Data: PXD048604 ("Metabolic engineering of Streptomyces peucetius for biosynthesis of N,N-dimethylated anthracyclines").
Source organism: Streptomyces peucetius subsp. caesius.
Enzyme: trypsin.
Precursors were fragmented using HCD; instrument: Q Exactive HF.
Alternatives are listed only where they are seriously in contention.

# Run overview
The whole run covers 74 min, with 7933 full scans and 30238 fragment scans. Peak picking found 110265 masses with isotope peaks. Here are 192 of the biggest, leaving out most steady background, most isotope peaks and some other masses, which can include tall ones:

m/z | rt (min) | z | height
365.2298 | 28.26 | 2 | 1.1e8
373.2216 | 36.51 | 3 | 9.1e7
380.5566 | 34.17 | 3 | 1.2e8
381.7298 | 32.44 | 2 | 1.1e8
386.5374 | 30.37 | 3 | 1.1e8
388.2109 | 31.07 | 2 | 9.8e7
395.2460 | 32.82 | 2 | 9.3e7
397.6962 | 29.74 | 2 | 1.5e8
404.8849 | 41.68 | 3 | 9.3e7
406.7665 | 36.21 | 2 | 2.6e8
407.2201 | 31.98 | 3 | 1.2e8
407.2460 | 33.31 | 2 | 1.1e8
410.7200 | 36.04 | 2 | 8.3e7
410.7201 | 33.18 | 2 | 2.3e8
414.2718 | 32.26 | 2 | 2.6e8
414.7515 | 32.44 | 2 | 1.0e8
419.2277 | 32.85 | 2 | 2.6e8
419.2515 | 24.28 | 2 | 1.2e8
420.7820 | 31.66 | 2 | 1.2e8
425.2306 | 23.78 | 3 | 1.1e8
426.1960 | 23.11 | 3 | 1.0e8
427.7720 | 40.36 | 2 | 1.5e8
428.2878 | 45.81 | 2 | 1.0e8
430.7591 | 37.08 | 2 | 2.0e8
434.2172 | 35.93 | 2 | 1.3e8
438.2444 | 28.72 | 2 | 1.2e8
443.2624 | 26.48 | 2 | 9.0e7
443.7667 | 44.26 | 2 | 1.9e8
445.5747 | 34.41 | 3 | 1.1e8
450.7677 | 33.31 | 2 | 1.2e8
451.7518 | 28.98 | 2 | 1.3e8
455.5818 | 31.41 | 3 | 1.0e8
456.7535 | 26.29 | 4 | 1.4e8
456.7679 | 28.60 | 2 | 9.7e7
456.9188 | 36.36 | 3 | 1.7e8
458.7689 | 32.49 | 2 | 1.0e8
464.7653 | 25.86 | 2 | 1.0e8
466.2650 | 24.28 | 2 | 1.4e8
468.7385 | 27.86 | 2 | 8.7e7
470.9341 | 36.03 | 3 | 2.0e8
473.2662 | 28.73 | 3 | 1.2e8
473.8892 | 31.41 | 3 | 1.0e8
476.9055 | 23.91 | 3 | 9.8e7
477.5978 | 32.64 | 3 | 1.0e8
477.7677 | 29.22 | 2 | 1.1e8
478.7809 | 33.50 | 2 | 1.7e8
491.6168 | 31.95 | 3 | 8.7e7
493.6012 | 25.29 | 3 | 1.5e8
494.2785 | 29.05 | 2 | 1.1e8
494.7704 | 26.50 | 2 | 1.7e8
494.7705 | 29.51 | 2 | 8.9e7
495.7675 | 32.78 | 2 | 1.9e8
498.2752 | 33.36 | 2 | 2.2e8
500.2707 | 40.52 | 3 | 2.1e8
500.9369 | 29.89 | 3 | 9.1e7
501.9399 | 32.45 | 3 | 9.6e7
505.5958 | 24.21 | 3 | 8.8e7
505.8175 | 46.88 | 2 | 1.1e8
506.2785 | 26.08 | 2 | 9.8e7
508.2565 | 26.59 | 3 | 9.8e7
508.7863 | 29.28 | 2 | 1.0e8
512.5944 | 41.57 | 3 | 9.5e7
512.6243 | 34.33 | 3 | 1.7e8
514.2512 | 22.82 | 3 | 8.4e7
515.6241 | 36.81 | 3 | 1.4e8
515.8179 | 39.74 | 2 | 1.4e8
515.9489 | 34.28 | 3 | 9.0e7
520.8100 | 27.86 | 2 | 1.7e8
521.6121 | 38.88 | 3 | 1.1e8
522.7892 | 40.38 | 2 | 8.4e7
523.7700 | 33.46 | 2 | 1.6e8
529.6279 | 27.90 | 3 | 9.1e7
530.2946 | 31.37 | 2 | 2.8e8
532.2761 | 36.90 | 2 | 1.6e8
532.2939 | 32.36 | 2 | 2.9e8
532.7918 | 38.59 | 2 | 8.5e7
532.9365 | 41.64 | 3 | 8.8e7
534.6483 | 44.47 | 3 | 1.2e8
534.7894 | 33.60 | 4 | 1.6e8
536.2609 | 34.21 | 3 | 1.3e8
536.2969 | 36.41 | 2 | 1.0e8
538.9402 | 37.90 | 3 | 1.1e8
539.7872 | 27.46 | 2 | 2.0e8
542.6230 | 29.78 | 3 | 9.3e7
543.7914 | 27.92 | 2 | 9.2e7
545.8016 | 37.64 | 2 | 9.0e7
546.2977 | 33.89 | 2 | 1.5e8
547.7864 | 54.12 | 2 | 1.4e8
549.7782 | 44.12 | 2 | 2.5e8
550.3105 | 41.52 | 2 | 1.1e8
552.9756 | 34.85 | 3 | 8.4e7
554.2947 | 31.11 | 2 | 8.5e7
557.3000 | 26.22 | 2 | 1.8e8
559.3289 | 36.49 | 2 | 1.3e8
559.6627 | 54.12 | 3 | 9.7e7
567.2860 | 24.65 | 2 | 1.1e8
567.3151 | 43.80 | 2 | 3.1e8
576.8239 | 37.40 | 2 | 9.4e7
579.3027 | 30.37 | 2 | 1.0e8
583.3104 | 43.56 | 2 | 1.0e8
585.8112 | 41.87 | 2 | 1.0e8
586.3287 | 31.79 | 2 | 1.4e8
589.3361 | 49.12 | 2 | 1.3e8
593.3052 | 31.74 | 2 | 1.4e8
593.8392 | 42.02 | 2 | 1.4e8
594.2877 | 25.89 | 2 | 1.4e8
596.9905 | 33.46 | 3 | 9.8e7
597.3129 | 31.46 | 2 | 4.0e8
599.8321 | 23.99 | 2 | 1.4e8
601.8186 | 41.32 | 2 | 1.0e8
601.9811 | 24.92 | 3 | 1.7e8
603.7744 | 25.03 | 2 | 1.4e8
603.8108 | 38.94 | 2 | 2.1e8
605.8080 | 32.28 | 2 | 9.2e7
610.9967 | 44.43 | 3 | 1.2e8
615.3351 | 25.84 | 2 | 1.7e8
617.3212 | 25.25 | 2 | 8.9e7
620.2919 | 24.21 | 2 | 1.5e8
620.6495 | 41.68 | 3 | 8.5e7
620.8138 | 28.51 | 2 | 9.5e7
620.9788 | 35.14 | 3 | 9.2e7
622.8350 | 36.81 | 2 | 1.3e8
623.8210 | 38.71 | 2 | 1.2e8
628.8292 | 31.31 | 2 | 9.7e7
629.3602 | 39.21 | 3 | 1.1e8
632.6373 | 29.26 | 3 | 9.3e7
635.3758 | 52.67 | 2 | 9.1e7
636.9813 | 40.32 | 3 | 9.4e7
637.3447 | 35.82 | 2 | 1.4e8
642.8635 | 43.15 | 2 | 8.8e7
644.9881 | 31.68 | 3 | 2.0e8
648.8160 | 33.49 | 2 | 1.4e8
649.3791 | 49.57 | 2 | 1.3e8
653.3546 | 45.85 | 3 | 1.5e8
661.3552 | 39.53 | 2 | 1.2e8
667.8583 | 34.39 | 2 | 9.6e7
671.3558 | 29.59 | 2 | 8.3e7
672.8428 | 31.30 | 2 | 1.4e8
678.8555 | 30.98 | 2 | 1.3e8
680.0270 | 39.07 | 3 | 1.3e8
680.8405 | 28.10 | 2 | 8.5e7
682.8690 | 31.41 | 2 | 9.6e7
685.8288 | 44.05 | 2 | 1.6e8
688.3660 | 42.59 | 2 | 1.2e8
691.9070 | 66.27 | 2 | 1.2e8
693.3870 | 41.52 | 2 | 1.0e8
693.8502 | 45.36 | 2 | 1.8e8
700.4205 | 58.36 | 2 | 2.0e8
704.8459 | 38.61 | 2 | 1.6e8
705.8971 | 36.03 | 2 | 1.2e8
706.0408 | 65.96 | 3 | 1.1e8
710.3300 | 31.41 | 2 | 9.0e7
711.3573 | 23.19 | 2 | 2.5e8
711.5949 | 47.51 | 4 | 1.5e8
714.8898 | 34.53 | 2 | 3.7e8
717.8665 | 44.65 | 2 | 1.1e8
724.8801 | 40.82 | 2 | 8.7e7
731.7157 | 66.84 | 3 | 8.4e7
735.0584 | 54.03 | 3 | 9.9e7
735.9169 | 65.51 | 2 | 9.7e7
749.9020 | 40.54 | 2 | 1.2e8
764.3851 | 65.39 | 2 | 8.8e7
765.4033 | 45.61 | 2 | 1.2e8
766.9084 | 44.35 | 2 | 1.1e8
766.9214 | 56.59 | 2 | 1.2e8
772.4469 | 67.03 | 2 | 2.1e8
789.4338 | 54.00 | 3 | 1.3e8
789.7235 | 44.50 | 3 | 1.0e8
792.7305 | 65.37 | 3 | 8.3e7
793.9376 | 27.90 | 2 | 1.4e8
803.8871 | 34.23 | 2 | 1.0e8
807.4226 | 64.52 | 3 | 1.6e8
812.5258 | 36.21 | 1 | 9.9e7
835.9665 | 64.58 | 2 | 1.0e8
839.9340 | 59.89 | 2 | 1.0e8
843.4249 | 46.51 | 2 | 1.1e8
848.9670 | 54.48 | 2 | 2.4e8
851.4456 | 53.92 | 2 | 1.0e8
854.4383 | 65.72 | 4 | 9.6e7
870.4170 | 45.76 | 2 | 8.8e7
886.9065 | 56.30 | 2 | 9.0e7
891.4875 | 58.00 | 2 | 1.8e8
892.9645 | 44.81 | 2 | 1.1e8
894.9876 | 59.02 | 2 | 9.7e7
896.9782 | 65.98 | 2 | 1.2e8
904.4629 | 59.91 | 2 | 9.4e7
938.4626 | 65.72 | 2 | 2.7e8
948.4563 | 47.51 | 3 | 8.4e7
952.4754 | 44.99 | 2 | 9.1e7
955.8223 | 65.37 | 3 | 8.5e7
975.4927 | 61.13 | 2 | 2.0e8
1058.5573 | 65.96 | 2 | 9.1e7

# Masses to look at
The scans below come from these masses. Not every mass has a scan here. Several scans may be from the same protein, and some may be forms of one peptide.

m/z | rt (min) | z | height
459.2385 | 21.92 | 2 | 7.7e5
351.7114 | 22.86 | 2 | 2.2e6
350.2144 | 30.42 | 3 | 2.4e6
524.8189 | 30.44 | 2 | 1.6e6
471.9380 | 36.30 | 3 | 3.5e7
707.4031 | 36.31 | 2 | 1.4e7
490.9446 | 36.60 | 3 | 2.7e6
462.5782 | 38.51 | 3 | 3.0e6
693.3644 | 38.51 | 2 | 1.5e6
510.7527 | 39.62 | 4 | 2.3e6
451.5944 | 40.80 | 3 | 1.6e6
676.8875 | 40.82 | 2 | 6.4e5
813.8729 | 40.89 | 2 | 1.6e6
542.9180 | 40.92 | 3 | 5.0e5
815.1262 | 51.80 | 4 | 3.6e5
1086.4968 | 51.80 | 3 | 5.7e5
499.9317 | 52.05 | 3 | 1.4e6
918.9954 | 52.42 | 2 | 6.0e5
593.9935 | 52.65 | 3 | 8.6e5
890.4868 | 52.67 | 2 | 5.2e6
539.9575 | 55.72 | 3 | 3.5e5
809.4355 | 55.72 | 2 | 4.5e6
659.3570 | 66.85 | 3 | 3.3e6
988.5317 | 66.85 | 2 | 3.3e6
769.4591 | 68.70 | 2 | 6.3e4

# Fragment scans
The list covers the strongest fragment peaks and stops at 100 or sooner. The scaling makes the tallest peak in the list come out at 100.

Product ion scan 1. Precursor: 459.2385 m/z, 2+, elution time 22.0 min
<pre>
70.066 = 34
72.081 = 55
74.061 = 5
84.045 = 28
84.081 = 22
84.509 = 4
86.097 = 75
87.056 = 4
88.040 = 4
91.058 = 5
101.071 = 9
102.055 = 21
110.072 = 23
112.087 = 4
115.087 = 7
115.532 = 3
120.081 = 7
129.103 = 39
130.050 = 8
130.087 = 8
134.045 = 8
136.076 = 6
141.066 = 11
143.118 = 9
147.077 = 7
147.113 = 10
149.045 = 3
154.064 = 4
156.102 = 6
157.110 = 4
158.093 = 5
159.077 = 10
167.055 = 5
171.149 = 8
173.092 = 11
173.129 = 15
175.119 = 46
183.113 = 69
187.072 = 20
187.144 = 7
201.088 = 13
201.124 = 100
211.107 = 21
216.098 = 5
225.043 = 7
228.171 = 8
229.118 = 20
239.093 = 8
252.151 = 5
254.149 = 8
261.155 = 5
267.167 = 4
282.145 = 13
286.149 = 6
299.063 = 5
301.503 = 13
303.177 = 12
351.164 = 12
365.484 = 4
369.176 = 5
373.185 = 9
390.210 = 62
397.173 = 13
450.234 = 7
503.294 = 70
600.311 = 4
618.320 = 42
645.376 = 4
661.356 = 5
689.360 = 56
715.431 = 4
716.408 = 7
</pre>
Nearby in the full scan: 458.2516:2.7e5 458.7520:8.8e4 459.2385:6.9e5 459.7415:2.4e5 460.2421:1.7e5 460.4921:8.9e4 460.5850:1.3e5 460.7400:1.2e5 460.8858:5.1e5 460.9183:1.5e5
ID: EVADLSQR (confidence 0.99)
Source protein: Response regulator (OGH68_08680, A0ABY6I3J7)
Fragment matches:
- 175.119: y1 +R
- 303.177: y2 +Q
- 390.210: y3 +S
- 503.294: y4 +L
- 252.151: y4^2
- 618.320: y5 +D
- 689.360: y6 +A
- 229.118: b2 +EV
- 157.110: y1-H2O
- 158.093: y1-NH3
- 286.149: y2-NH3
- 373.185: y3-NH3
- 600.311: y5-H2O
- 211.107: b2-H2O
- 282.145: b3-H2O
- 397.173: b4-H2O
- 102.055: a1
- 201.124: a2
- 450.234: p-H2O^2
- 159.077: internal-AD-CO
- 187.072: internal-AD
- 216.098: internal-SQ
- 72.081: immonium V
- 84.045: immonium E-H2O
- 86.097: immonium L/I
- 88.040: immonium D
- 101.071: immonium Q
- 112.087: immonium R-NH3

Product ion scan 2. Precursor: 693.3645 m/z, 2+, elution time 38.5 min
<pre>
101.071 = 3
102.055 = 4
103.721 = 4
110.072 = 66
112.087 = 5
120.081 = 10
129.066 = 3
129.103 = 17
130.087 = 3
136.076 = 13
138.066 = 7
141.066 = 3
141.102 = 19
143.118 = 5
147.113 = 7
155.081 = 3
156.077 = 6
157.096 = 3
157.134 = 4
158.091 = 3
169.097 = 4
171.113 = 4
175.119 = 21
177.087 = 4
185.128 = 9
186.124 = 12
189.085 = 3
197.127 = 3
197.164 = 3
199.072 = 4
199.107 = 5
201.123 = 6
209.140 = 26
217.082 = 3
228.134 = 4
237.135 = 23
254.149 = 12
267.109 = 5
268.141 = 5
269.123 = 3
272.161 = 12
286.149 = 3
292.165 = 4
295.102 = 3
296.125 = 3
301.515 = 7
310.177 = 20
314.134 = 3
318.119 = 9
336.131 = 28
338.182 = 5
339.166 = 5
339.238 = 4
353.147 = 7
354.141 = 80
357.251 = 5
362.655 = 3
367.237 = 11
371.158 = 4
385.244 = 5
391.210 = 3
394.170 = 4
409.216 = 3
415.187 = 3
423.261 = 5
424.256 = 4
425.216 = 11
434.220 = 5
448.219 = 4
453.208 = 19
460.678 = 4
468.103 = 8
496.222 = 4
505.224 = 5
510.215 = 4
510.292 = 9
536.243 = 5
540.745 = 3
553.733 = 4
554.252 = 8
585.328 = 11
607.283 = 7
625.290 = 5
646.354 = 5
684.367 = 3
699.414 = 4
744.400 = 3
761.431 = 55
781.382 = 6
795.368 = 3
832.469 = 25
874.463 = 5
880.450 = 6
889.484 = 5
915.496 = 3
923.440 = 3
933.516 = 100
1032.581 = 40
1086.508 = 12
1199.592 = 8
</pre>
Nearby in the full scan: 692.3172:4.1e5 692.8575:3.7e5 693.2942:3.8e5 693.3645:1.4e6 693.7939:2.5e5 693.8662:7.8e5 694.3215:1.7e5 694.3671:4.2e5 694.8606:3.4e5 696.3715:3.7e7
ID: SEHVTAPTLAFGR (confidence 0.99)
Source protein: Fructose-specific PTS transporter subunit EIIC (OGH68_01945, A0ABY6I069)
Fragment matches:
- 175.119: y1 +R
- 761.431: y7
- 832.469: y8 +A
- 933.516: y9 +T
- 1032.581: y10 +V
- 585.328: y11^2 +H
- 217.082: b2 +SE
- 354.141: b3 +H
- 453.208: b4 +V
- 554.252: b5 +T
- 625.290: b6 +A
- 158.091: y1-NH3
- 744.400: y7-NH3
- 199.072: b2-H2O
- 336.131: b3-H2O
- 536.243: b5-H2O
- 607.283: b6-H2O
- 189.085: a2
- 425.216: a4
- 141.102: internal-AP-CO
- 157.134: internal-LA-CO
- 169.097: internal-AP
- 171.113: internal-PT-CO
- 185.128: internal-LA
- 199.107: internal-PT
- 201.123: internal-VT
- 209.140: internal-HV-CO
- 237.135: internal-HV
- 254.149: internal-VTA-H2O
- 267.109: internal-EH
- 272.161: internal-VTA
- 338.182: internal-HVT
- 102.055: immonium E
- 110.072: immonium H
- 112.087: immonium R-NH3
- 120.081: immonium F

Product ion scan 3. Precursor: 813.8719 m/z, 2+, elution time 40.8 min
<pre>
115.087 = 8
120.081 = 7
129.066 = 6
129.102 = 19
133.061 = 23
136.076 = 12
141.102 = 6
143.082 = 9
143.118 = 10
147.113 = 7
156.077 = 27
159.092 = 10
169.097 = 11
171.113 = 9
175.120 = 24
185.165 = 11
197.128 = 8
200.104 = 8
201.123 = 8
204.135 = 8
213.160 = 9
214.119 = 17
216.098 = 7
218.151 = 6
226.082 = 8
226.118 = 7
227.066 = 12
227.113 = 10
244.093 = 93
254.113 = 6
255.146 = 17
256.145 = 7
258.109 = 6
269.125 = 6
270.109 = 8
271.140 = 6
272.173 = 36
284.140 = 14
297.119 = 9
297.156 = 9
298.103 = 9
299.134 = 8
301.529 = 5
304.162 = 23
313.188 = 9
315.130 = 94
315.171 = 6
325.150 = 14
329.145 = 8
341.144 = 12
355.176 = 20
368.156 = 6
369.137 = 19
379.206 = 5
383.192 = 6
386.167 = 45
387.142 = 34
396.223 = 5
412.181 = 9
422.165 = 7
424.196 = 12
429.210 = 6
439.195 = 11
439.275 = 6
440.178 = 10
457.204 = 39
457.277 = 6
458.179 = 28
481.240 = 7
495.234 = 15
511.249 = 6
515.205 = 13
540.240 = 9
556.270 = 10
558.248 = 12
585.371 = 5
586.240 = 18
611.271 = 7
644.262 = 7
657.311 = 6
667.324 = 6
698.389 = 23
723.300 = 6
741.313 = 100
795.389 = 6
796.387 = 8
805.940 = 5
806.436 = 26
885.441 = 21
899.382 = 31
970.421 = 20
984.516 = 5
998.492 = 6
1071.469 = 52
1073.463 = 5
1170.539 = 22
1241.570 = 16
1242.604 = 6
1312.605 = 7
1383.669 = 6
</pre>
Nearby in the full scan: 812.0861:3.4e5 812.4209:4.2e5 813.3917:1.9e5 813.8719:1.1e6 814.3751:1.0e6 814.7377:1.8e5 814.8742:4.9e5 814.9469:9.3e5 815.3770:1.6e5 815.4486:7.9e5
ID: DQAAAVTASAPWAC[Carbamidomethyl]AH (confidence 0.99)
Source protein: Ribulose-phosphate 3-epimerase (rpe, A0ABY6I252)
Fragment matches:
- 156.077: y1 +H
- 227.113: y2 +A
- 387.142: y3 +C[Carbamidomethyl]
- 458.179: y4 +A
- 644.262: y5 +W
- 741.313: y6 +P
- 899.382: y8 +SA
- 970.421: y9 +A
- 1071.469: y10 +T
- 1170.539: y11 +V
- 1241.570: y12 +A
- 1312.605: y13 +A
- 244.093: b2 +DQ
- 315.130: b3 +A
- 386.167: b4 +A
- 457.204: b5 +A
- 556.270: b6 +V
- 657.311: b7 +T
- 226.082: b2-H2O
- 227.066: b2-NH3
- 297.119: b3-H2O
- 298.103: b3-NH3
- 368.156: b4-H2O
- 369.137: b4-NH3
- 439.195: b5-H2O
- 440.178: b5-NH3
- 216.098: a2
- 429.210: a5
- 115.087: internal-AA-CO
- 141.102: internal-AP-CO
- 143.082: internal-AA
- 143.118: internal-AV-CO
- 169.097: internal-AP
- 171.113: internal-AV
- 200.104: internal-QA
- 201.123: internal-VT
- 214.119: internal-AAA
- 256.145: internal-PW-CO
- 271.140: internal-QAA
- 284.140: internal-PW
- 313.188: internal-AAAV
- 355.176: internal-APW
- 515.205: internal-PWAC[Carbamidomethyl]
- 586.240: internal-PWAC[Carbamidomethyl]A
- 159.092: immonium W

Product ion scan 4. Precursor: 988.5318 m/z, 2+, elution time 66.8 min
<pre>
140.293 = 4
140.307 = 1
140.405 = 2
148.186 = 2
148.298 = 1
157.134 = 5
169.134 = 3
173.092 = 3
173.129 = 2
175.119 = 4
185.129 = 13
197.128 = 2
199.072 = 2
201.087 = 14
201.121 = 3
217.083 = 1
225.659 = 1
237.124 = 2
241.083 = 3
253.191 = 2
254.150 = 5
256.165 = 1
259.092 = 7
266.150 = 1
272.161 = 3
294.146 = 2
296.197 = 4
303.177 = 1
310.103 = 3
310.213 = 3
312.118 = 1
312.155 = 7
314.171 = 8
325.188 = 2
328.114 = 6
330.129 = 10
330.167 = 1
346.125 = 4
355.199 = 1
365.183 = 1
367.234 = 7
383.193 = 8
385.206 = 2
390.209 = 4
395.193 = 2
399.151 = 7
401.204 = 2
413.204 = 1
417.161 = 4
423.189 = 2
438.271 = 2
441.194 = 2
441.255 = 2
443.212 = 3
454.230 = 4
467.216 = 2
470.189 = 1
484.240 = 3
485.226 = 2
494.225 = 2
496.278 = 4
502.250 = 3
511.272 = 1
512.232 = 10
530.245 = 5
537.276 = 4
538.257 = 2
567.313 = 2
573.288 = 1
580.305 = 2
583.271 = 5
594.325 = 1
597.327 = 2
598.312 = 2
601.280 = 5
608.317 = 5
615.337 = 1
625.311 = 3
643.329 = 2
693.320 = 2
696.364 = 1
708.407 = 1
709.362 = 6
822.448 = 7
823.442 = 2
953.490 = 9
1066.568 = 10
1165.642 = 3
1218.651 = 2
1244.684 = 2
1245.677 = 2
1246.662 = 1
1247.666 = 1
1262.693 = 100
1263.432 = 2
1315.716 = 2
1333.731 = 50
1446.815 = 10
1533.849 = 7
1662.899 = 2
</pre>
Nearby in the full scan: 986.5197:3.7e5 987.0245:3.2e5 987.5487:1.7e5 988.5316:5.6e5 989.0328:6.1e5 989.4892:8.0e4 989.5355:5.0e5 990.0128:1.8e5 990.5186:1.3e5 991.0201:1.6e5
ID: IAEESIAPVLMLTAFSQR (confidence 0.99)
Source protein: Response regulator (OGH68_08680, A0ABY6I3J7)
Fragment matches:
- 175.119: y1 +R
- 303.177: y2 +Q
- 390.209: y3 +S
- 537.276: y4 +F
- 608.317: y5 +A
- 709.362: y6 +T
- 822.448: y7 +L
- 953.490: y8 +M
- 1066.568: y9 +L
- 1165.642: y10 +V
- 1262.693: y11 +P
- 1333.731: y12 +A
- 1446.815: y13 +I
- 1533.849: y14 +S
- 1662.899: y15 +E
- 185.129: b2 +IA
- 314.171: b3 +E
- 443.212: b4 +E
- 530.245: b5 +S
- 643.329: b6 +I
- 1244.684: y11-H2O
- 1245.677: y11-NH3
- 1315.716: y12-H2O
- 823.442: y15-NH3^2
- 512.232: b5-H2O
- 157.134: a2
- 502.250: a5
- 615.337: a6
- 169.134: internal-PV-CO
- 173.092: internal-TA
- 197.128: internal-PV
- 199.072: internal-ES-H2O
- 201.087: internal-AE
- 217.083: internal-ES
- 241.083: internal-EE-H2O
- 254.150: internal-SIA-H2O
- 259.092: internal-EE
- 272.161: internal-SIA
- 310.213: internal-PVL
- 312.118: internal-AEE-H2O
- 312.155: internal-ESI-H2O
- 328.114: internal-EES-H2O
- 330.129: internal-AEE
- 330.167: internal-ESI
- 346.125: internal-EES
- 401.204: internal-ESIA
- 417.161: internal-AEES
- 441.255: internal-PVLM

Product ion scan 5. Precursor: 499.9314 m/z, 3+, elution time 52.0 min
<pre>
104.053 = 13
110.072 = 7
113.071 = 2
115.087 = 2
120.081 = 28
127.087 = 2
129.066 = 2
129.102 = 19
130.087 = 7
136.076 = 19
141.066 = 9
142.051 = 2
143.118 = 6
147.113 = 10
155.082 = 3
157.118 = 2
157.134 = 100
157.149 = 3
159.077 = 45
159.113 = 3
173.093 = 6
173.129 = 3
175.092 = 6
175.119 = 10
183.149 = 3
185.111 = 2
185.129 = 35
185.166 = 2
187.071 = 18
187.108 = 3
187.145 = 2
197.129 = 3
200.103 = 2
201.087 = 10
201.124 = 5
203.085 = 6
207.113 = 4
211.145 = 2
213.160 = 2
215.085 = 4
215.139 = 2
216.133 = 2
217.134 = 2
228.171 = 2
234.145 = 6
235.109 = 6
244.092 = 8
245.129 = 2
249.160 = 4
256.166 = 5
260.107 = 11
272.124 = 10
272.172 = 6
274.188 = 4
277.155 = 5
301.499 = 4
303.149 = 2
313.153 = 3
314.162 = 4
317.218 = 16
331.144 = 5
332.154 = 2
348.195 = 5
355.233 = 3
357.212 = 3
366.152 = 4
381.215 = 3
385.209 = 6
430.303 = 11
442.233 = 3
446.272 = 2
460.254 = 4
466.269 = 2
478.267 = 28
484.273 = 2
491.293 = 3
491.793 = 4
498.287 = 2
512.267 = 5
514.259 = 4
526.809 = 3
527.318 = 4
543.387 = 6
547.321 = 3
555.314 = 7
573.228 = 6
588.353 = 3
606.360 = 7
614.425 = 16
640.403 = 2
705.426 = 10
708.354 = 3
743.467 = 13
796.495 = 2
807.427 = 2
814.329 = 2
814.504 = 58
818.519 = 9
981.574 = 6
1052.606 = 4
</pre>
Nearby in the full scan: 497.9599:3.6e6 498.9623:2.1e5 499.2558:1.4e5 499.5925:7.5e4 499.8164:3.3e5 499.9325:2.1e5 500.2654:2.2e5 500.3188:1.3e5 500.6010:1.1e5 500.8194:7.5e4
ID: DAGAMAYLVKPFSK (confidence 0.99)
Source protein: Response regulator (OGH68_08680, A0ABY6I3J7)
Fragment matches:
- 147.113: y1 +K
- 234.145: y2 +S
- 381.215: y3 +F
- 478.267: y4 +P
- 606.360: y5 +K
- 705.426: y6 +V
- 818.519: y7 +L
- 981.574: y8 +Y
- 491.293: y8^2
- 1052.606: y9 +A
- 526.809: y9^2
- 187.071: b2 +DA
- 244.092: b3 +G
- 129.102: y1-H2O
- 130.087: y1-NH3
- 216.133: y2-H2O
- 460.254: y4-H2O
- 588.353: y5-H2O
- 159.077: a2
- 200.103: internal-AGA
- 260.107: internal-GAM
- 331.144: internal-AGAM
- 348.195: internal-AYL
- 104.053: immonium M
- 120.081: immonium F
- 136.076: immonium Y
- 491.793: y8^2 M+1

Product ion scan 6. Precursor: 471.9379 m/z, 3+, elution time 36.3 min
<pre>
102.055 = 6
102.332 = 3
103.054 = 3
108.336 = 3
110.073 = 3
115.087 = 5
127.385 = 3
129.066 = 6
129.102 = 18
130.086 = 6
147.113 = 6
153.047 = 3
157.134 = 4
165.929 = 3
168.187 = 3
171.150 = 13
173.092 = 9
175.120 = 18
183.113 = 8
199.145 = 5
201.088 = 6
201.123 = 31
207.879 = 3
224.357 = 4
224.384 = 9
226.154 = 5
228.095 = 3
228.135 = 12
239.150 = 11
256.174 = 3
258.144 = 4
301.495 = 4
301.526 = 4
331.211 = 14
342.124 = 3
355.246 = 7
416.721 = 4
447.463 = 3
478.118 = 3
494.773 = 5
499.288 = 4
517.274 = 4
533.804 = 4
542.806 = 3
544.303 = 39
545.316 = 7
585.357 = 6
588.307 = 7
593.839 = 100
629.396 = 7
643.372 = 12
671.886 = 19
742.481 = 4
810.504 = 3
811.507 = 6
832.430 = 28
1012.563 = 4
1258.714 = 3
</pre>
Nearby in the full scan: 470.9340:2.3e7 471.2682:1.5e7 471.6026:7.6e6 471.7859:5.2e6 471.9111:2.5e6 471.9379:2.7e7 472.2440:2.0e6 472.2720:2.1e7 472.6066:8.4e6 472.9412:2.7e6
ID: AGVVVRPFAGEGVR (confidence 0.99)
Fragment matches:
- 175.120: y1 +R
- 331.211: y3 +GV
- 517.274: y5 +GE
- 588.307: y6 +A
- 832.430: y8 +PF
- 416.721: y8^2
- 494.773: y9^2 +R
- 544.303: y10^2 +V
- 593.839: y11^2 +V
- 643.372: y12^2 +V
- 671.886: y13^2 +G
- 129.066: b2 +AG
- 228.135: b3 +V
- 171.150: internal-VV-CO
- 199.145: internal-VV
- 355.246: internal-VVR
- 102.055: immonium E

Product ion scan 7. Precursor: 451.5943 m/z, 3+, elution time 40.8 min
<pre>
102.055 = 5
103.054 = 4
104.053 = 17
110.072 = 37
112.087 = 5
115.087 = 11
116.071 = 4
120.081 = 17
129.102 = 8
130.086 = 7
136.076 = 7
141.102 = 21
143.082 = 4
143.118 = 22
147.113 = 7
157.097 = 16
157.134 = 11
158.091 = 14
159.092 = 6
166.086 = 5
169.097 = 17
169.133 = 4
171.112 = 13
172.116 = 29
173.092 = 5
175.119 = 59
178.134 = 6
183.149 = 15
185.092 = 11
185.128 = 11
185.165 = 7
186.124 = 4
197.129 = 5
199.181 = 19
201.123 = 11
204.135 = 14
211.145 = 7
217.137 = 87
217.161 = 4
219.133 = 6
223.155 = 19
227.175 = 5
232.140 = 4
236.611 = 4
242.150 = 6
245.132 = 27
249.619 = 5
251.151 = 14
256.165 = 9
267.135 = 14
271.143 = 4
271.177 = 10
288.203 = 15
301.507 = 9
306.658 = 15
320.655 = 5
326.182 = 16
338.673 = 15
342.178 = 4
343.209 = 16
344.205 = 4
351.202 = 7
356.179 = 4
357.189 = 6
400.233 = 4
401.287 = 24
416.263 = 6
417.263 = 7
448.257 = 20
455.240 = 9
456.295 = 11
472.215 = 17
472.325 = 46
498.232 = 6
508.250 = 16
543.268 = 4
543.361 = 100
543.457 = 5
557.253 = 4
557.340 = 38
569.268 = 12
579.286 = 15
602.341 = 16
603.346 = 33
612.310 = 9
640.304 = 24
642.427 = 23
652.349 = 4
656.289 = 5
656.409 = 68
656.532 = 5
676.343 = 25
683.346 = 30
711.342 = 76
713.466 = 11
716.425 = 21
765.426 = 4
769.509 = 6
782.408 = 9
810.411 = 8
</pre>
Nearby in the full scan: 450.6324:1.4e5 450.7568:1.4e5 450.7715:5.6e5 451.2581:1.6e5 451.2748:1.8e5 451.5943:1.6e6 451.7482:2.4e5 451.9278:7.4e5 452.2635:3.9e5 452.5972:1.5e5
ID: AERDPAAVAALIR (confidence 0.99)
Source protein: Fructose-specific PTS transporter subunit EIIC (OGH68_01945, A0ABY6I069)
Fragment matches:
- 175.119: y1 +R
- 288.203: y2 +I
- 401.287: y3 +L
- 472.325: y4 +A
- 543.361: y5 +A
- 642.427: y6 +V
- 713.466: y7 +A
- 357.189: b3 +AER
- 472.215: b4 +D
- 236.611: b4^2
- 569.268: b5 +P
- 640.304: b6 +A
- 320.655: b6^2
- 711.342: b7 +A
- 810.411: b8 +V
- 158.091: y1-NH3
- 271.177: y2-NH3
- 173.092: a2
- 612.310: a6
- 683.346: a7
- 242.150: internal-AAV
- 256.165: internal-AAL
- 498.232: internal-ERDP
- 102.055: immonium E
- 112.087: immonium R-NH3

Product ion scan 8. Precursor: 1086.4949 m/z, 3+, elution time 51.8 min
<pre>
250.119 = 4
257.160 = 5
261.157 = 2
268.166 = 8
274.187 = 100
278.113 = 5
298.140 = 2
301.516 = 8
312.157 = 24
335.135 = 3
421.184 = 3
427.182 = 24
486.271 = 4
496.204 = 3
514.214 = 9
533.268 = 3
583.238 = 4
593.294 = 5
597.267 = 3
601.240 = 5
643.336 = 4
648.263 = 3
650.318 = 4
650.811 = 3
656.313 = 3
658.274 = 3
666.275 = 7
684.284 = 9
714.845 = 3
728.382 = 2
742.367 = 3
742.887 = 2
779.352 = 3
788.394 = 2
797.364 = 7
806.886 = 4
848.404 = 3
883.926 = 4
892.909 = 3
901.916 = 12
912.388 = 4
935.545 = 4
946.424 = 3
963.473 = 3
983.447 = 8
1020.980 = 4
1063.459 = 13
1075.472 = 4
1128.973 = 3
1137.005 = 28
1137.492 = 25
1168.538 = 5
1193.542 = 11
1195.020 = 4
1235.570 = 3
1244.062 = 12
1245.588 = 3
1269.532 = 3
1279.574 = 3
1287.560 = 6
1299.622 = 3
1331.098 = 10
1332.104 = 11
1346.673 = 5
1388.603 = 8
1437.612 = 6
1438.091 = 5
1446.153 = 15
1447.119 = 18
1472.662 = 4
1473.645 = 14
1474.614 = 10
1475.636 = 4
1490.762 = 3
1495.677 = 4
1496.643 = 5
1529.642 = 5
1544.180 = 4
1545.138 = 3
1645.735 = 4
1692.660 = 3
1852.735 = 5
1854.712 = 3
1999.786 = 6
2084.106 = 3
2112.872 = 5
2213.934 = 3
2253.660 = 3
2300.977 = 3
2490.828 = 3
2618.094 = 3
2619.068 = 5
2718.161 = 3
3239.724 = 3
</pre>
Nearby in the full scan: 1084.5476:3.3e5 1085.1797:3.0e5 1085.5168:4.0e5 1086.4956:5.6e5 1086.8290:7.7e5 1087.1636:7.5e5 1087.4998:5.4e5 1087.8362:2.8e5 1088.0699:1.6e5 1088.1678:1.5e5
ID: GLPVDDSSTIFC[Carbamidomethyl]YPNYENPANTC[Carbamidomethyl]RPDVR (confidence 0.99)
Fragment matches:
- 274.187: y2 +VR
- 486.271: y4 +PD
- 593.294: y10^2
- 1299.622: y11 +N
- 650.318: y11^2
- 714.845: y12^2 +E
- 901.916: y15^2 +PNY
- 983.447: y16^2 +Y
- 1063.459: y17^2 +C[Carbamidomethyl]
- 1137.005: y18^2 +F
- 1193.542: y19^2 +I
- 1244.062: y20^2 +T
- 1331.098: y22^2 +SS
- 1388.603: y23^2 +D
- 1495.677: y25^2 +VD
- 1544.180: y26^2 +P
- 268.166: b3 +GLP
- 257.160: y2-NH3
- 1168.538: y10-NH3
- 892.909: y15-H2O^2
- 250.119: internal-NY-CO
- 278.113: internal-NY
- 312.157: internal-PVD
- 427.182: internal-PVDD
- 514.214: internal-PVDDS

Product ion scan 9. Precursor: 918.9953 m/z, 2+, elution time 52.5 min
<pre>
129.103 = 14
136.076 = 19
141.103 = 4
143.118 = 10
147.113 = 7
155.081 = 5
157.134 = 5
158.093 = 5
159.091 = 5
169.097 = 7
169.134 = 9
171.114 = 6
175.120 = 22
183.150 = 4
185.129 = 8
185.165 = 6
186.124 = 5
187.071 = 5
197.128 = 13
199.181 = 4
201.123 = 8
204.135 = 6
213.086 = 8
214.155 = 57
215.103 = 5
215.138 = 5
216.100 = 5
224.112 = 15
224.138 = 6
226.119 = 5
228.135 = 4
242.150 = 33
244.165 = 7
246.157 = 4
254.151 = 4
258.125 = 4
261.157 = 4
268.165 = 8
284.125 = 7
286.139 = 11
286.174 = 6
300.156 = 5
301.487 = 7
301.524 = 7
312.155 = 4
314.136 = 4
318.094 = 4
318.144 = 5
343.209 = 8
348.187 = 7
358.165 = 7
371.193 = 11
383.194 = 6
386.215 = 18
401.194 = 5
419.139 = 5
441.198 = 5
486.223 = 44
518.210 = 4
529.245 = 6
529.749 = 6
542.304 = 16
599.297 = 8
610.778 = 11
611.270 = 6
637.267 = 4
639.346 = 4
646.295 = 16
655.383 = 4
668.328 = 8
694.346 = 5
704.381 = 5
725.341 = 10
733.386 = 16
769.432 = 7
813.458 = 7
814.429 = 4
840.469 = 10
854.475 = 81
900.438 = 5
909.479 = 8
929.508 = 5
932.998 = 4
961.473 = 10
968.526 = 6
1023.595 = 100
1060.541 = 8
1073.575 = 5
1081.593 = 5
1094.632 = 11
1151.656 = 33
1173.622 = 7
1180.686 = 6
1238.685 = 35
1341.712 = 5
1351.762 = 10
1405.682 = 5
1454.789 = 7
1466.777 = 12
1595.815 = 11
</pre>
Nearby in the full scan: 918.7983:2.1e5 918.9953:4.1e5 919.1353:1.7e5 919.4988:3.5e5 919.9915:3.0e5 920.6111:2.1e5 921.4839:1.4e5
ID: [Carbamidomethyl]-ALEDLSGAPISAIGVGPGR (confidence 0.70); another sequence or form (confidence 0.30)
Fragment matches:
- 175.120: y1 +R
- 386.215: y4 +GPG
- 542.304: y6 +GV
- 655.383: y7 +I
- 813.458: y9 +SA
- 1023.595: y11 +PI
- 1094.632: y12 +A
- 1151.656: y13 +G
- 1238.685: y14 +S
- 1351.762: y15 +L
- 242.150: b2 +[Carbamidomethyl]-AL
- 371.193: b3 +E
- 486.223: b4 +D
- 599.297: b5 +L
- 158.093: y1-NH3
- 224.138: b2-H2O
- 668.328: b6-H2O
- 725.341: b7-H2O
- 214.155: a2
- 141.103: internal-AP-CO
- 143.118: internal-IG-CO
- 155.081: internal-GP
- 157.134: internal-AI-CO
- 169.097: internal-AP
- 171.114: internal-IG
- 185.129: internal-AI
- 201.123: internal-LS
- 216.100: internal-SGA
- 226.119: internal-GAP
- 254.151: internal-VGP

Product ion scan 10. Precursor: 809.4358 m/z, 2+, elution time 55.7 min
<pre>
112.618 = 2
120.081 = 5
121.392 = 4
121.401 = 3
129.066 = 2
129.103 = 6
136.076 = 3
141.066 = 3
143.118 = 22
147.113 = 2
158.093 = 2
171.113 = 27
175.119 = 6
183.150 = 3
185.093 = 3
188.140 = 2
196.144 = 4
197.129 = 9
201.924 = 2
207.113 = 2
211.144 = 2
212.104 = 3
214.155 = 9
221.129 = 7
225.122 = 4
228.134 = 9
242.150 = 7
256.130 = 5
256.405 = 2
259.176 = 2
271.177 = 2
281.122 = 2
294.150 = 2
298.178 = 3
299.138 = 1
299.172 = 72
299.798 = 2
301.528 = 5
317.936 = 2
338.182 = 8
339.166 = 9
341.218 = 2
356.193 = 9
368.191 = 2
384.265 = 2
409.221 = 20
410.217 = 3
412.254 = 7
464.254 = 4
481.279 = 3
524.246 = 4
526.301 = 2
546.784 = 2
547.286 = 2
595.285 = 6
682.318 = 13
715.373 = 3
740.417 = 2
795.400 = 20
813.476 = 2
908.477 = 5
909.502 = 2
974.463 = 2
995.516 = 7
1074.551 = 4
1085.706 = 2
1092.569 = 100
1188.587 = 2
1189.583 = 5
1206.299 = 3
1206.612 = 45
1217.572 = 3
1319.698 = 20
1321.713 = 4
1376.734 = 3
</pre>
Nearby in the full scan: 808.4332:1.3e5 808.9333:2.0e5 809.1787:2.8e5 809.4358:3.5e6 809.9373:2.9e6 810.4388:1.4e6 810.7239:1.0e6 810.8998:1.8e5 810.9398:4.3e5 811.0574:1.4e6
ID: AVQINPSILSADFSR (confidence 0.99)
Source protein: Ribulose-phosphate 3-epimerase (rpe, A0ABY6I252)
Fragment matches:
- 175.119: y1 +R
- 409.221: y3 +FS
- 524.246: y4 +D
- 595.285: y5 +A
- 682.318: y6 +S
- 795.400: y7 +L
- 908.477: y8 +I
- 995.516: y9 +S
- 1092.569: y10 +P
- 546.784: y10^2
- 1206.612: y11 +N
- 1319.698: y12 +I
- 171.113: b2 +AV
- 299.172: b3 +Q
- 412.254: b4 +I
- 526.301: b5 +N
- 158.093: y1-NH3
- 1074.551: y10-H2O
- 1188.587: y11-H2O
- 1189.583: y11-NH3
- 715.373: y13-H2O^2
- 143.118: a2
- 271.177: a3
- 185.093: internal-PS
- 212.104: internal-NP
- 214.155: internal-QI-CO
- 228.134: internal-VQ
- 242.150: internal-QI
- 298.178: internal-PSI
- 341.218: internal-VQI
- 356.193: internal-QIN
- 120.081: immonium F
- 547.286: y10^2 M+1

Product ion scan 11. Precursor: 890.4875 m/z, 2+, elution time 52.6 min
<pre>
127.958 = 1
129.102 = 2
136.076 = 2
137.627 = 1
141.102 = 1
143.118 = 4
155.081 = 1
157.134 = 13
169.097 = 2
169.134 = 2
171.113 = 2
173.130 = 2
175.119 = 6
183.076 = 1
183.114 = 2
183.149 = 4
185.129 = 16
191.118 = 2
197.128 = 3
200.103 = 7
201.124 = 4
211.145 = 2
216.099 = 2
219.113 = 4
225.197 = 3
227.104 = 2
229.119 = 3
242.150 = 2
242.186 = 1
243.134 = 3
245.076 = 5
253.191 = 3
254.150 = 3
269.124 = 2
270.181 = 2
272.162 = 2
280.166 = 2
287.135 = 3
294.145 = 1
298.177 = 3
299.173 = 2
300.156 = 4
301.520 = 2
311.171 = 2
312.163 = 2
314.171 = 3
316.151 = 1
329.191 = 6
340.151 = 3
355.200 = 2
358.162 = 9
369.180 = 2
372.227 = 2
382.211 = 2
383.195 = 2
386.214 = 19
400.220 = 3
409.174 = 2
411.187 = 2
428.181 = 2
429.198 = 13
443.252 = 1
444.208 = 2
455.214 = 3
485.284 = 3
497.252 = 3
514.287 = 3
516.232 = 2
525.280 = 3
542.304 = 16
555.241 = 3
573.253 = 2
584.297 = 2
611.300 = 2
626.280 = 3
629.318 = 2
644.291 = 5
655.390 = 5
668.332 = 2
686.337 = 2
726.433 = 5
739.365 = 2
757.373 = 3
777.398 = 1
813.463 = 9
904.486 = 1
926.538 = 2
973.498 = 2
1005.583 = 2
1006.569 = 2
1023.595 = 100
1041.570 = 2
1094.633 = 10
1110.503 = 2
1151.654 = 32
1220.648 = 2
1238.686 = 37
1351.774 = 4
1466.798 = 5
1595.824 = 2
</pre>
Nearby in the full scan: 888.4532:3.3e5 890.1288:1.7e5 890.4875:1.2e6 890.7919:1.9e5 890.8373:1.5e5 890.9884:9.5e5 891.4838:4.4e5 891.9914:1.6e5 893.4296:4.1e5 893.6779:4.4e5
ID: ALEDLSGAPISAIGVGPGR (confidence 0.99)
Fragment matches:
- 175.119: y1 +R
- 329.191: y3 +PG
- 386.214: y4 +G
- 485.284: y5 +V
- 542.304: y6 +G
- 655.390: y7 +I
- 726.433: y8 +A
- 813.463: y9 +S
- 926.538: y10 +I
- 1023.595: y11 +P
- 1094.633: y12 +A
- 1151.654: y13 +G
- 1351.774: y15 +LS
- 1466.798: y16 +D
- 185.129: b2 +AL
- 314.171: b3 +E
- 429.198: b4 +D
- 629.318: b6 +LS
- 686.337: b7 +G
- 757.373: b8 +A
- 312.163: y3-NH3
- 525.280: y6-NH3
- 1005.583: y11-H2O
- 1006.569: y11-NH3
- 411.187: b4-H2O
- 611.300: b6-H2O
- 668.332: b7-H2O
- 739.365: b8-H2O
- 1220.648: b13-H2O
- 157.134: a2
- 141.102: internal-AP-CO
- 143.118: internal-IG-CO
- 155.081: internal-GP
- 169.097: internal-AP
- 171.113: internal-IG
- 173.130: internal-LS-CO
- 183.114: internal-LS-H2O
- 183.149: internal-PI-CO
- 201.124: internal-LS
- 211.145: internal-PI
- 216.099: internal-SGA
- 229.119: internal-DL
- 242.150: internal-AIG
- 243.134: internal-LE
- 245.076: internal-ED
- 254.150: internal-VGP
- 270.181: internal-IGV
- 272.162: internal-ISA
- 280.166: internal-PIS-H2O
- 298.177: internal-PIS
- 311.171: internal-GVGP
- 316.151: internal-DLS
- 340.151: internal-LED-H2O
- 358.162: internal-LED

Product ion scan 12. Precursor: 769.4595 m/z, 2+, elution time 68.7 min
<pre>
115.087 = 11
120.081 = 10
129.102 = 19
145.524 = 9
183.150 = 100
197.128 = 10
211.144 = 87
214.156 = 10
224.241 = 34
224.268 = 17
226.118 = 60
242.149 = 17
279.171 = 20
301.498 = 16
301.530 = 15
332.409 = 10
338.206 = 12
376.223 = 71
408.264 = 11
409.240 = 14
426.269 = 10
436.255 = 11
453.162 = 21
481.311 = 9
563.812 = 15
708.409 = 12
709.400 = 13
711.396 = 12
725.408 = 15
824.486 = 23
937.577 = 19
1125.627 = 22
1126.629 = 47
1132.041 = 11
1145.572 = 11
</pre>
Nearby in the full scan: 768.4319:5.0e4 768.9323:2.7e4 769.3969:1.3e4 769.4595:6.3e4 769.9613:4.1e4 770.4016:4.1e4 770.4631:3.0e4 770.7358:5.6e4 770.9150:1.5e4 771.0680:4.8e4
ID: QLLALEGVLPQPLF (confidence 0.90)
Fragment matches:
- 279.171: y2 +LF
- 376.223: y3 +P
- 242.149: b2 +QL
- 426.269: b4 +LA
- 725.408: b7 +LEG
- 824.486: b8 +V
- 937.577: b9 +L
- 338.206: b3-NH3
- 408.264: b4-H2O
- 409.240: b4-NH3
- 214.156: a2
- 436.255: internal-LPQP
- 120.081: immonium F

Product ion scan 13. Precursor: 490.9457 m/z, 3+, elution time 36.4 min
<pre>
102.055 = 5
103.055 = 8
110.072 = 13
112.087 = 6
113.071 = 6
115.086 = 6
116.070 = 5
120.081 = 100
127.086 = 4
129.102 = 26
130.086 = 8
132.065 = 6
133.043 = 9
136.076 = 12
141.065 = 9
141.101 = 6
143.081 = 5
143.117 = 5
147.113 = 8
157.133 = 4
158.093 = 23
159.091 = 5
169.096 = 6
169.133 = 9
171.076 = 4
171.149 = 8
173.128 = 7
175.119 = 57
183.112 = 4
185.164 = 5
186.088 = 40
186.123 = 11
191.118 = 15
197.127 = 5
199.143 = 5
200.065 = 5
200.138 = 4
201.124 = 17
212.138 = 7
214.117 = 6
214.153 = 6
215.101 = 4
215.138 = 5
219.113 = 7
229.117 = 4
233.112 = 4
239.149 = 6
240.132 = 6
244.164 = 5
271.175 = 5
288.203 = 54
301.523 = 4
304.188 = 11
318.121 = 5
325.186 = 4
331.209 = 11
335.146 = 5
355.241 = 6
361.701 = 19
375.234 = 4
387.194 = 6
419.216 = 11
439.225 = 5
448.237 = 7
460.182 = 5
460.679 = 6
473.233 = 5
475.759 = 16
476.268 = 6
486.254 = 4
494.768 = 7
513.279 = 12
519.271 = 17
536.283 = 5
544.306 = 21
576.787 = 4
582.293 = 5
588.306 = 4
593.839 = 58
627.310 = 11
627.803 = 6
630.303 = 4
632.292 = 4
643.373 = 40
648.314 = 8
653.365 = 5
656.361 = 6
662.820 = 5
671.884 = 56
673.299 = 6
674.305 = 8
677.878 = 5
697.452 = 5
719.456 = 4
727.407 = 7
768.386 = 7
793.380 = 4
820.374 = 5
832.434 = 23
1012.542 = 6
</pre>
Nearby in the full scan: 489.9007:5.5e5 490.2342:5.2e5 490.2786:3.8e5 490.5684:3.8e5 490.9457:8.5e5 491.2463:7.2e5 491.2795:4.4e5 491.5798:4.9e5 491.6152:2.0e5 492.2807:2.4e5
Against scan 6, the neutral mass is about 57.02 Da heavier. Recurring here: that scan's y3, y6, y8, y9^2, y10^2, y11^2, y12^2 and y13^2. Moved by the same mass: that scan's b2 to 186.088.
ID: [Carbamidomethyl]-AGVVVRPFAGEGVR (confidence 0.85); another sequence or form (confidence 0.15)
Fragment matches:
- 175.119: y1 +R
- 331.209: y3 +GV
- 588.306: y6 +AGE
- 832.434: y8 +PF
- 494.768: y9^2 +R
- 544.306: y10^2 +V
- 593.839: y11^2 +V
- 643.373: y12^2 +V
- 671.884: y13^2 +G
- 186.088: b2 +[Carbamidomethyl]-AG
- 486.254: y9-NH3^2
- 158.093: a2
- 171.149: internal-VV-CO
- 191.118: internal-FA-CO
- 199.143: internal-VV
- 219.113: internal-FA
- 102.055: immonium E
- 112.087: immonium R-NH3
- 120.081: immonium F

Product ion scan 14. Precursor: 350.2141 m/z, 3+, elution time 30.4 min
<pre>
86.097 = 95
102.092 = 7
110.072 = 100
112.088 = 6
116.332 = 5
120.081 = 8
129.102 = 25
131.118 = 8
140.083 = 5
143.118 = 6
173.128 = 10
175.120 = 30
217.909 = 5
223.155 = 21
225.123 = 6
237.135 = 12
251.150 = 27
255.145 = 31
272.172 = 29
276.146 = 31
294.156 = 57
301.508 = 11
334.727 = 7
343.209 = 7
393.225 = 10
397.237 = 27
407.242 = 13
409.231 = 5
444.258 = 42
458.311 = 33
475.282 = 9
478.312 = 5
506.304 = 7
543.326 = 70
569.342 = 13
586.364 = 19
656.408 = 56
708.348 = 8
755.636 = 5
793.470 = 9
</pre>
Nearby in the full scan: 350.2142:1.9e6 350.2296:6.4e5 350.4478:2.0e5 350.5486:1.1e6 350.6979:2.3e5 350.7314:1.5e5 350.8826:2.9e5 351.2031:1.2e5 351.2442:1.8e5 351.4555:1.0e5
ID: VGVHLVTAPR (confidence 0.99)
Fragment matches:
- 175.120: y1 +R
- 272.172: y2 +P
- 343.209: y3 +A
- 444.258: y4 +T
- 543.326: y5 +V
- 656.408: y6 +L
- 793.470: y7 +H
- 397.237: y7^2
- 475.282: y9^2 +GV
- 393.225: b4
- 506.304: b5 +L
- 255.145: y2-NH3
- 129.102: a2
- 478.312: a5
- 223.155: internal-HL-CO
- 237.135: internal-VH
- 251.150: internal-HL
- 294.156: internal-GVH
- 407.242: internal-GVHL
- 86.097: immonium L/I
- 110.072: immonium H
- 112.088: immonium R-NH3

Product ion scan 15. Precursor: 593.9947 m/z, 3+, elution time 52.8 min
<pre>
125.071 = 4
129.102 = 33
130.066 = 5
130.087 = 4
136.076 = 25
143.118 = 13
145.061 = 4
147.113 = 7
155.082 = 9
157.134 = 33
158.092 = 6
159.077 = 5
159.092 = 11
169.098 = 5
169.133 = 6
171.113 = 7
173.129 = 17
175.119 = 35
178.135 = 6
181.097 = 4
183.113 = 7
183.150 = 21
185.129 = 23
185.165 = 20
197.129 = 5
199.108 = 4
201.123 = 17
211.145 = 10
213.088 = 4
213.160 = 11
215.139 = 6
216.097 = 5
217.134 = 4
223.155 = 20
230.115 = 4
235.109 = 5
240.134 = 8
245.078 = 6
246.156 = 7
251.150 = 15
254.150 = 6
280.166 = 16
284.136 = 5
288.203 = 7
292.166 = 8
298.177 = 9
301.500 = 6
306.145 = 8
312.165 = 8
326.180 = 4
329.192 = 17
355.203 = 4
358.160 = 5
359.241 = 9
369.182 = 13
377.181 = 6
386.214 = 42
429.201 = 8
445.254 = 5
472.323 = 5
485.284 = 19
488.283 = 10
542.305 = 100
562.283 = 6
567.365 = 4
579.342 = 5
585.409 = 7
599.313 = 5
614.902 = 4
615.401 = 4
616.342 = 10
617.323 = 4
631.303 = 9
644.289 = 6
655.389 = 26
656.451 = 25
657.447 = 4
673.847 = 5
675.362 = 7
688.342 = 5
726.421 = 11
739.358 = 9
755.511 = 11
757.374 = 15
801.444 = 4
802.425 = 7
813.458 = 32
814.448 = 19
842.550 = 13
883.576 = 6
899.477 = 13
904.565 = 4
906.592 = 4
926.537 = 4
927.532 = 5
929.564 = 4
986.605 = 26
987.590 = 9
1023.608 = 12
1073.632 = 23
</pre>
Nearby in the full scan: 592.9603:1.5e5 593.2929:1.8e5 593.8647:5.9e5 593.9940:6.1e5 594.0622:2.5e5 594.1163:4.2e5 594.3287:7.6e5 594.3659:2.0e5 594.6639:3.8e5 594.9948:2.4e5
Same neutral mass as scan 11, at another charge and at about the same time. Recurring here: scan 11's y3, y4, y5, y6, y7, y8, y9 and y10.
ID: ALEDLSGAPISAIGVGPGR (confidence 0.99)
Fragment matches:
- 175.119: y1 +R
- 329.192: y3 +PG
- 386.214: y4 +G
- 485.284: y5 +V
- 542.305: y6 +G
- 655.389: y7 +I
- 726.421: y8 +A
- 813.458: y9 +S
- 926.537: y10 +I
- 185.129: b2 +AL
- 429.201: b4 +ED
- 757.374: b8
- 158.092: y1-NH3
- 312.165: y3-NH3
- 355.203: y8-NH3^2
- 739.358: b8-H2O
- 157.134: a2
- 216.097: internal-SGA
- 254.150: internal-VGP
- 280.166: internal-PIS-H2O
- 298.177: internal-PIS
- 358.160: internal-LED
- 927.532: y10 M+1
Probably co-isolated: IVVTEMEHHANLVPWQELAR/4 at m/z 593.81, with b2 213.160, y2 246.156, y3 359.241, y4 488.283, y5 616.342, y6 802.425, y7 899.477

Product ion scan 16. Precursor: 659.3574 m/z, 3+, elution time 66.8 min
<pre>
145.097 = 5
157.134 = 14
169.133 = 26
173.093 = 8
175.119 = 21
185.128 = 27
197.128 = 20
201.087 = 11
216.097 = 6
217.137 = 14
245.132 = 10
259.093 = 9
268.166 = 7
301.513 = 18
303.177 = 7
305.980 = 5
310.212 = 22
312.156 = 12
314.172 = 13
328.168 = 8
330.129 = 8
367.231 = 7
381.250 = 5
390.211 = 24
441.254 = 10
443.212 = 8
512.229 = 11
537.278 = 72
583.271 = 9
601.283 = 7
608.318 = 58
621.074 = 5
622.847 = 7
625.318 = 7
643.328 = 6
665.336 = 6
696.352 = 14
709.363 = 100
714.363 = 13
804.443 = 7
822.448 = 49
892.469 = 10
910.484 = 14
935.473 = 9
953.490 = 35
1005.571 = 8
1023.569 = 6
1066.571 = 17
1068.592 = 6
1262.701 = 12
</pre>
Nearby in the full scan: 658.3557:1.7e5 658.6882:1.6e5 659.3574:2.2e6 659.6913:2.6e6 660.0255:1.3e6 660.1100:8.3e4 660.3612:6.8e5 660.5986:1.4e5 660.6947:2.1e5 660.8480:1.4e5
The same neutral mass as scan 4, in a different charge state and at about the same time. Shared peaks include that scan's y3, y4, y5, y6, y7, y8, y9 and y11.
ID: IAEESIAPVLMLTAFSQR (confidence 0.99)
Source protein: Response regulator (OGH68_08680, A0ABY6I3J7)
Fragment matches:
- 175.119: y1 +R
- 303.177: y2 +Q
- 390.211: y3 +S
- 537.278: y4 +F
- 608.318: y5 +A
- 709.363: y6 +T
- 822.448: y7 +L
- 953.490: y8 +M
- 1066.571: y9 +L
- 1262.701: y11 +PV
- 185.128: b2 +IA
- 314.172: b3 +E
- 443.212: b4 +E
- 643.328: b6 +SI
- 714.363: b7 +A
- 910.484: b9 +PV
- 1023.569: b10 +L
- 804.443: y7-H2O
- 935.473: y8-H2O
- 622.847: y11-H2O^2
- 512.229: b5-H2O
- 625.318: b6-H2O
- 696.352: b7-H2O
- 892.469: b9-H2O
- 1005.571: b10-H2O
- 157.134: a2
- 145.097: internal-TA-CO
- 169.133: internal-PV-CO
- 173.093: internal-TA
- 197.128: internal-PV
- 201.087: internal-AE
- 216.097: internal-SQ
- 217.137: internal-LM-CO
- 245.132: internal-LM
- 259.093: internal-EE
- 268.166: internal-APV
- 310.212: internal-PVL
- 330.129: internal-AEE
- 381.250: internal-IAPV
- 441.254: internal-PVLM

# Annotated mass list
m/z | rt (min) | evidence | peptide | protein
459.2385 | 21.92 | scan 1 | EVADLSQR | Response regulator (A0ABY6I3J7)
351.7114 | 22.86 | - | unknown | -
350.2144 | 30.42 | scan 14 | VGVHLVTAPR | -
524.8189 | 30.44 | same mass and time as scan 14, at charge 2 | VGVHLVTAPR | -
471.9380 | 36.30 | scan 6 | AGVVVRPFAGEGVR | -
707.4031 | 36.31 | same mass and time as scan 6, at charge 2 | AGVVVRPFAGEGVR | -
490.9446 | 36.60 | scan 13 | [Carbamidomethyl]-AGVVVRPFAGEGVR | -
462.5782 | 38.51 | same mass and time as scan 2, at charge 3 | SEHVTAPTLAFGR | Fructose-specific PTS transporter subunit EIIC (A0ABY6I069)
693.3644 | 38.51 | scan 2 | SEHVTAPTLAFGR | Fructose-specific PTS transporter subunit EIIC (A0ABY6I069)
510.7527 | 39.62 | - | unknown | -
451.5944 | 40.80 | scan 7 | AERDPAAVAALIR | Fructose-specific PTS transporter subunit EIIC (A0ABY6I069)
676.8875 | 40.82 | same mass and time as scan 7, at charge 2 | AERDPAAVAALIR | Fructose-specific PTS transporter subunit EIIC (A0ABY6I069)
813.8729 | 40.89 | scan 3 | DQAAAVTASAPWAC[Carbamidomethyl]AH | rpe
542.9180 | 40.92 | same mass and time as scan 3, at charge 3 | DQAAAVTASAPWAC[Carbamidomethyl]AH | rpe
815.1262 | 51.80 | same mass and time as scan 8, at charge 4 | GLPVDDSSTIFC[Carbamidomethyl]YPNYENPANTC[Carbamidomethyl]RPDVR | -
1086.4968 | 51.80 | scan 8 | GLPVDDSSTIFC[Carbamidomethyl]YPNYENPANTC[Carbamidomethyl]RPDVR | -
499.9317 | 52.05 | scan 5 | DAGAMAYLVKPFSK | Response regulator (A0ABY6I3J7)
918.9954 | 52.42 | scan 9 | [Carbamidomethyl]-ALEDLSGAPISAIGVGPGR (uncertain) | -
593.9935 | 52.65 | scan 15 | ALEDLSGAPISAIGVGPGR | -
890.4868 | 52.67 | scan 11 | ALEDLSGAPISAIGVGPGR | -
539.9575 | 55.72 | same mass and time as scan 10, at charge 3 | AVQINPSILSADFSR | rpe
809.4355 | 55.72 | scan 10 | AVQINPSILSADFSR | rpe
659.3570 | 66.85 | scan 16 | IAEESIAPVLMLTAFSQR | Response regulator (A0ABY6I3J7)
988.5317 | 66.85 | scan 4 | IAEESIAPVLMLTAFSQR | Response regulator (A0ABY6I3J7)
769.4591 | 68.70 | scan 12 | QLLALEGVLPQPLF | -

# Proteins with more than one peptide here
- Scans 1, 4, 5 and 16: 3 peptides of Response regulator (OGH68_08680, A0ABY6I3J7). These scans cover residues 90-107, 115-128 and 151-158 of its 221 residues.
- Scans 2 and 7: 2 peptides of Fructose-specific PTS transporter subunit EIIC (OGH68_01945, A0ABY6I069). These scans cover residues 68-80 and 132-144 of its 669 residues.
- Scans 3 and 10: 2 peptides of Ribulose-phosphate 3-epimerase (rpe, A0ABY6I252). These scans cover residues 2-16 and 213-228 of its 228 residues.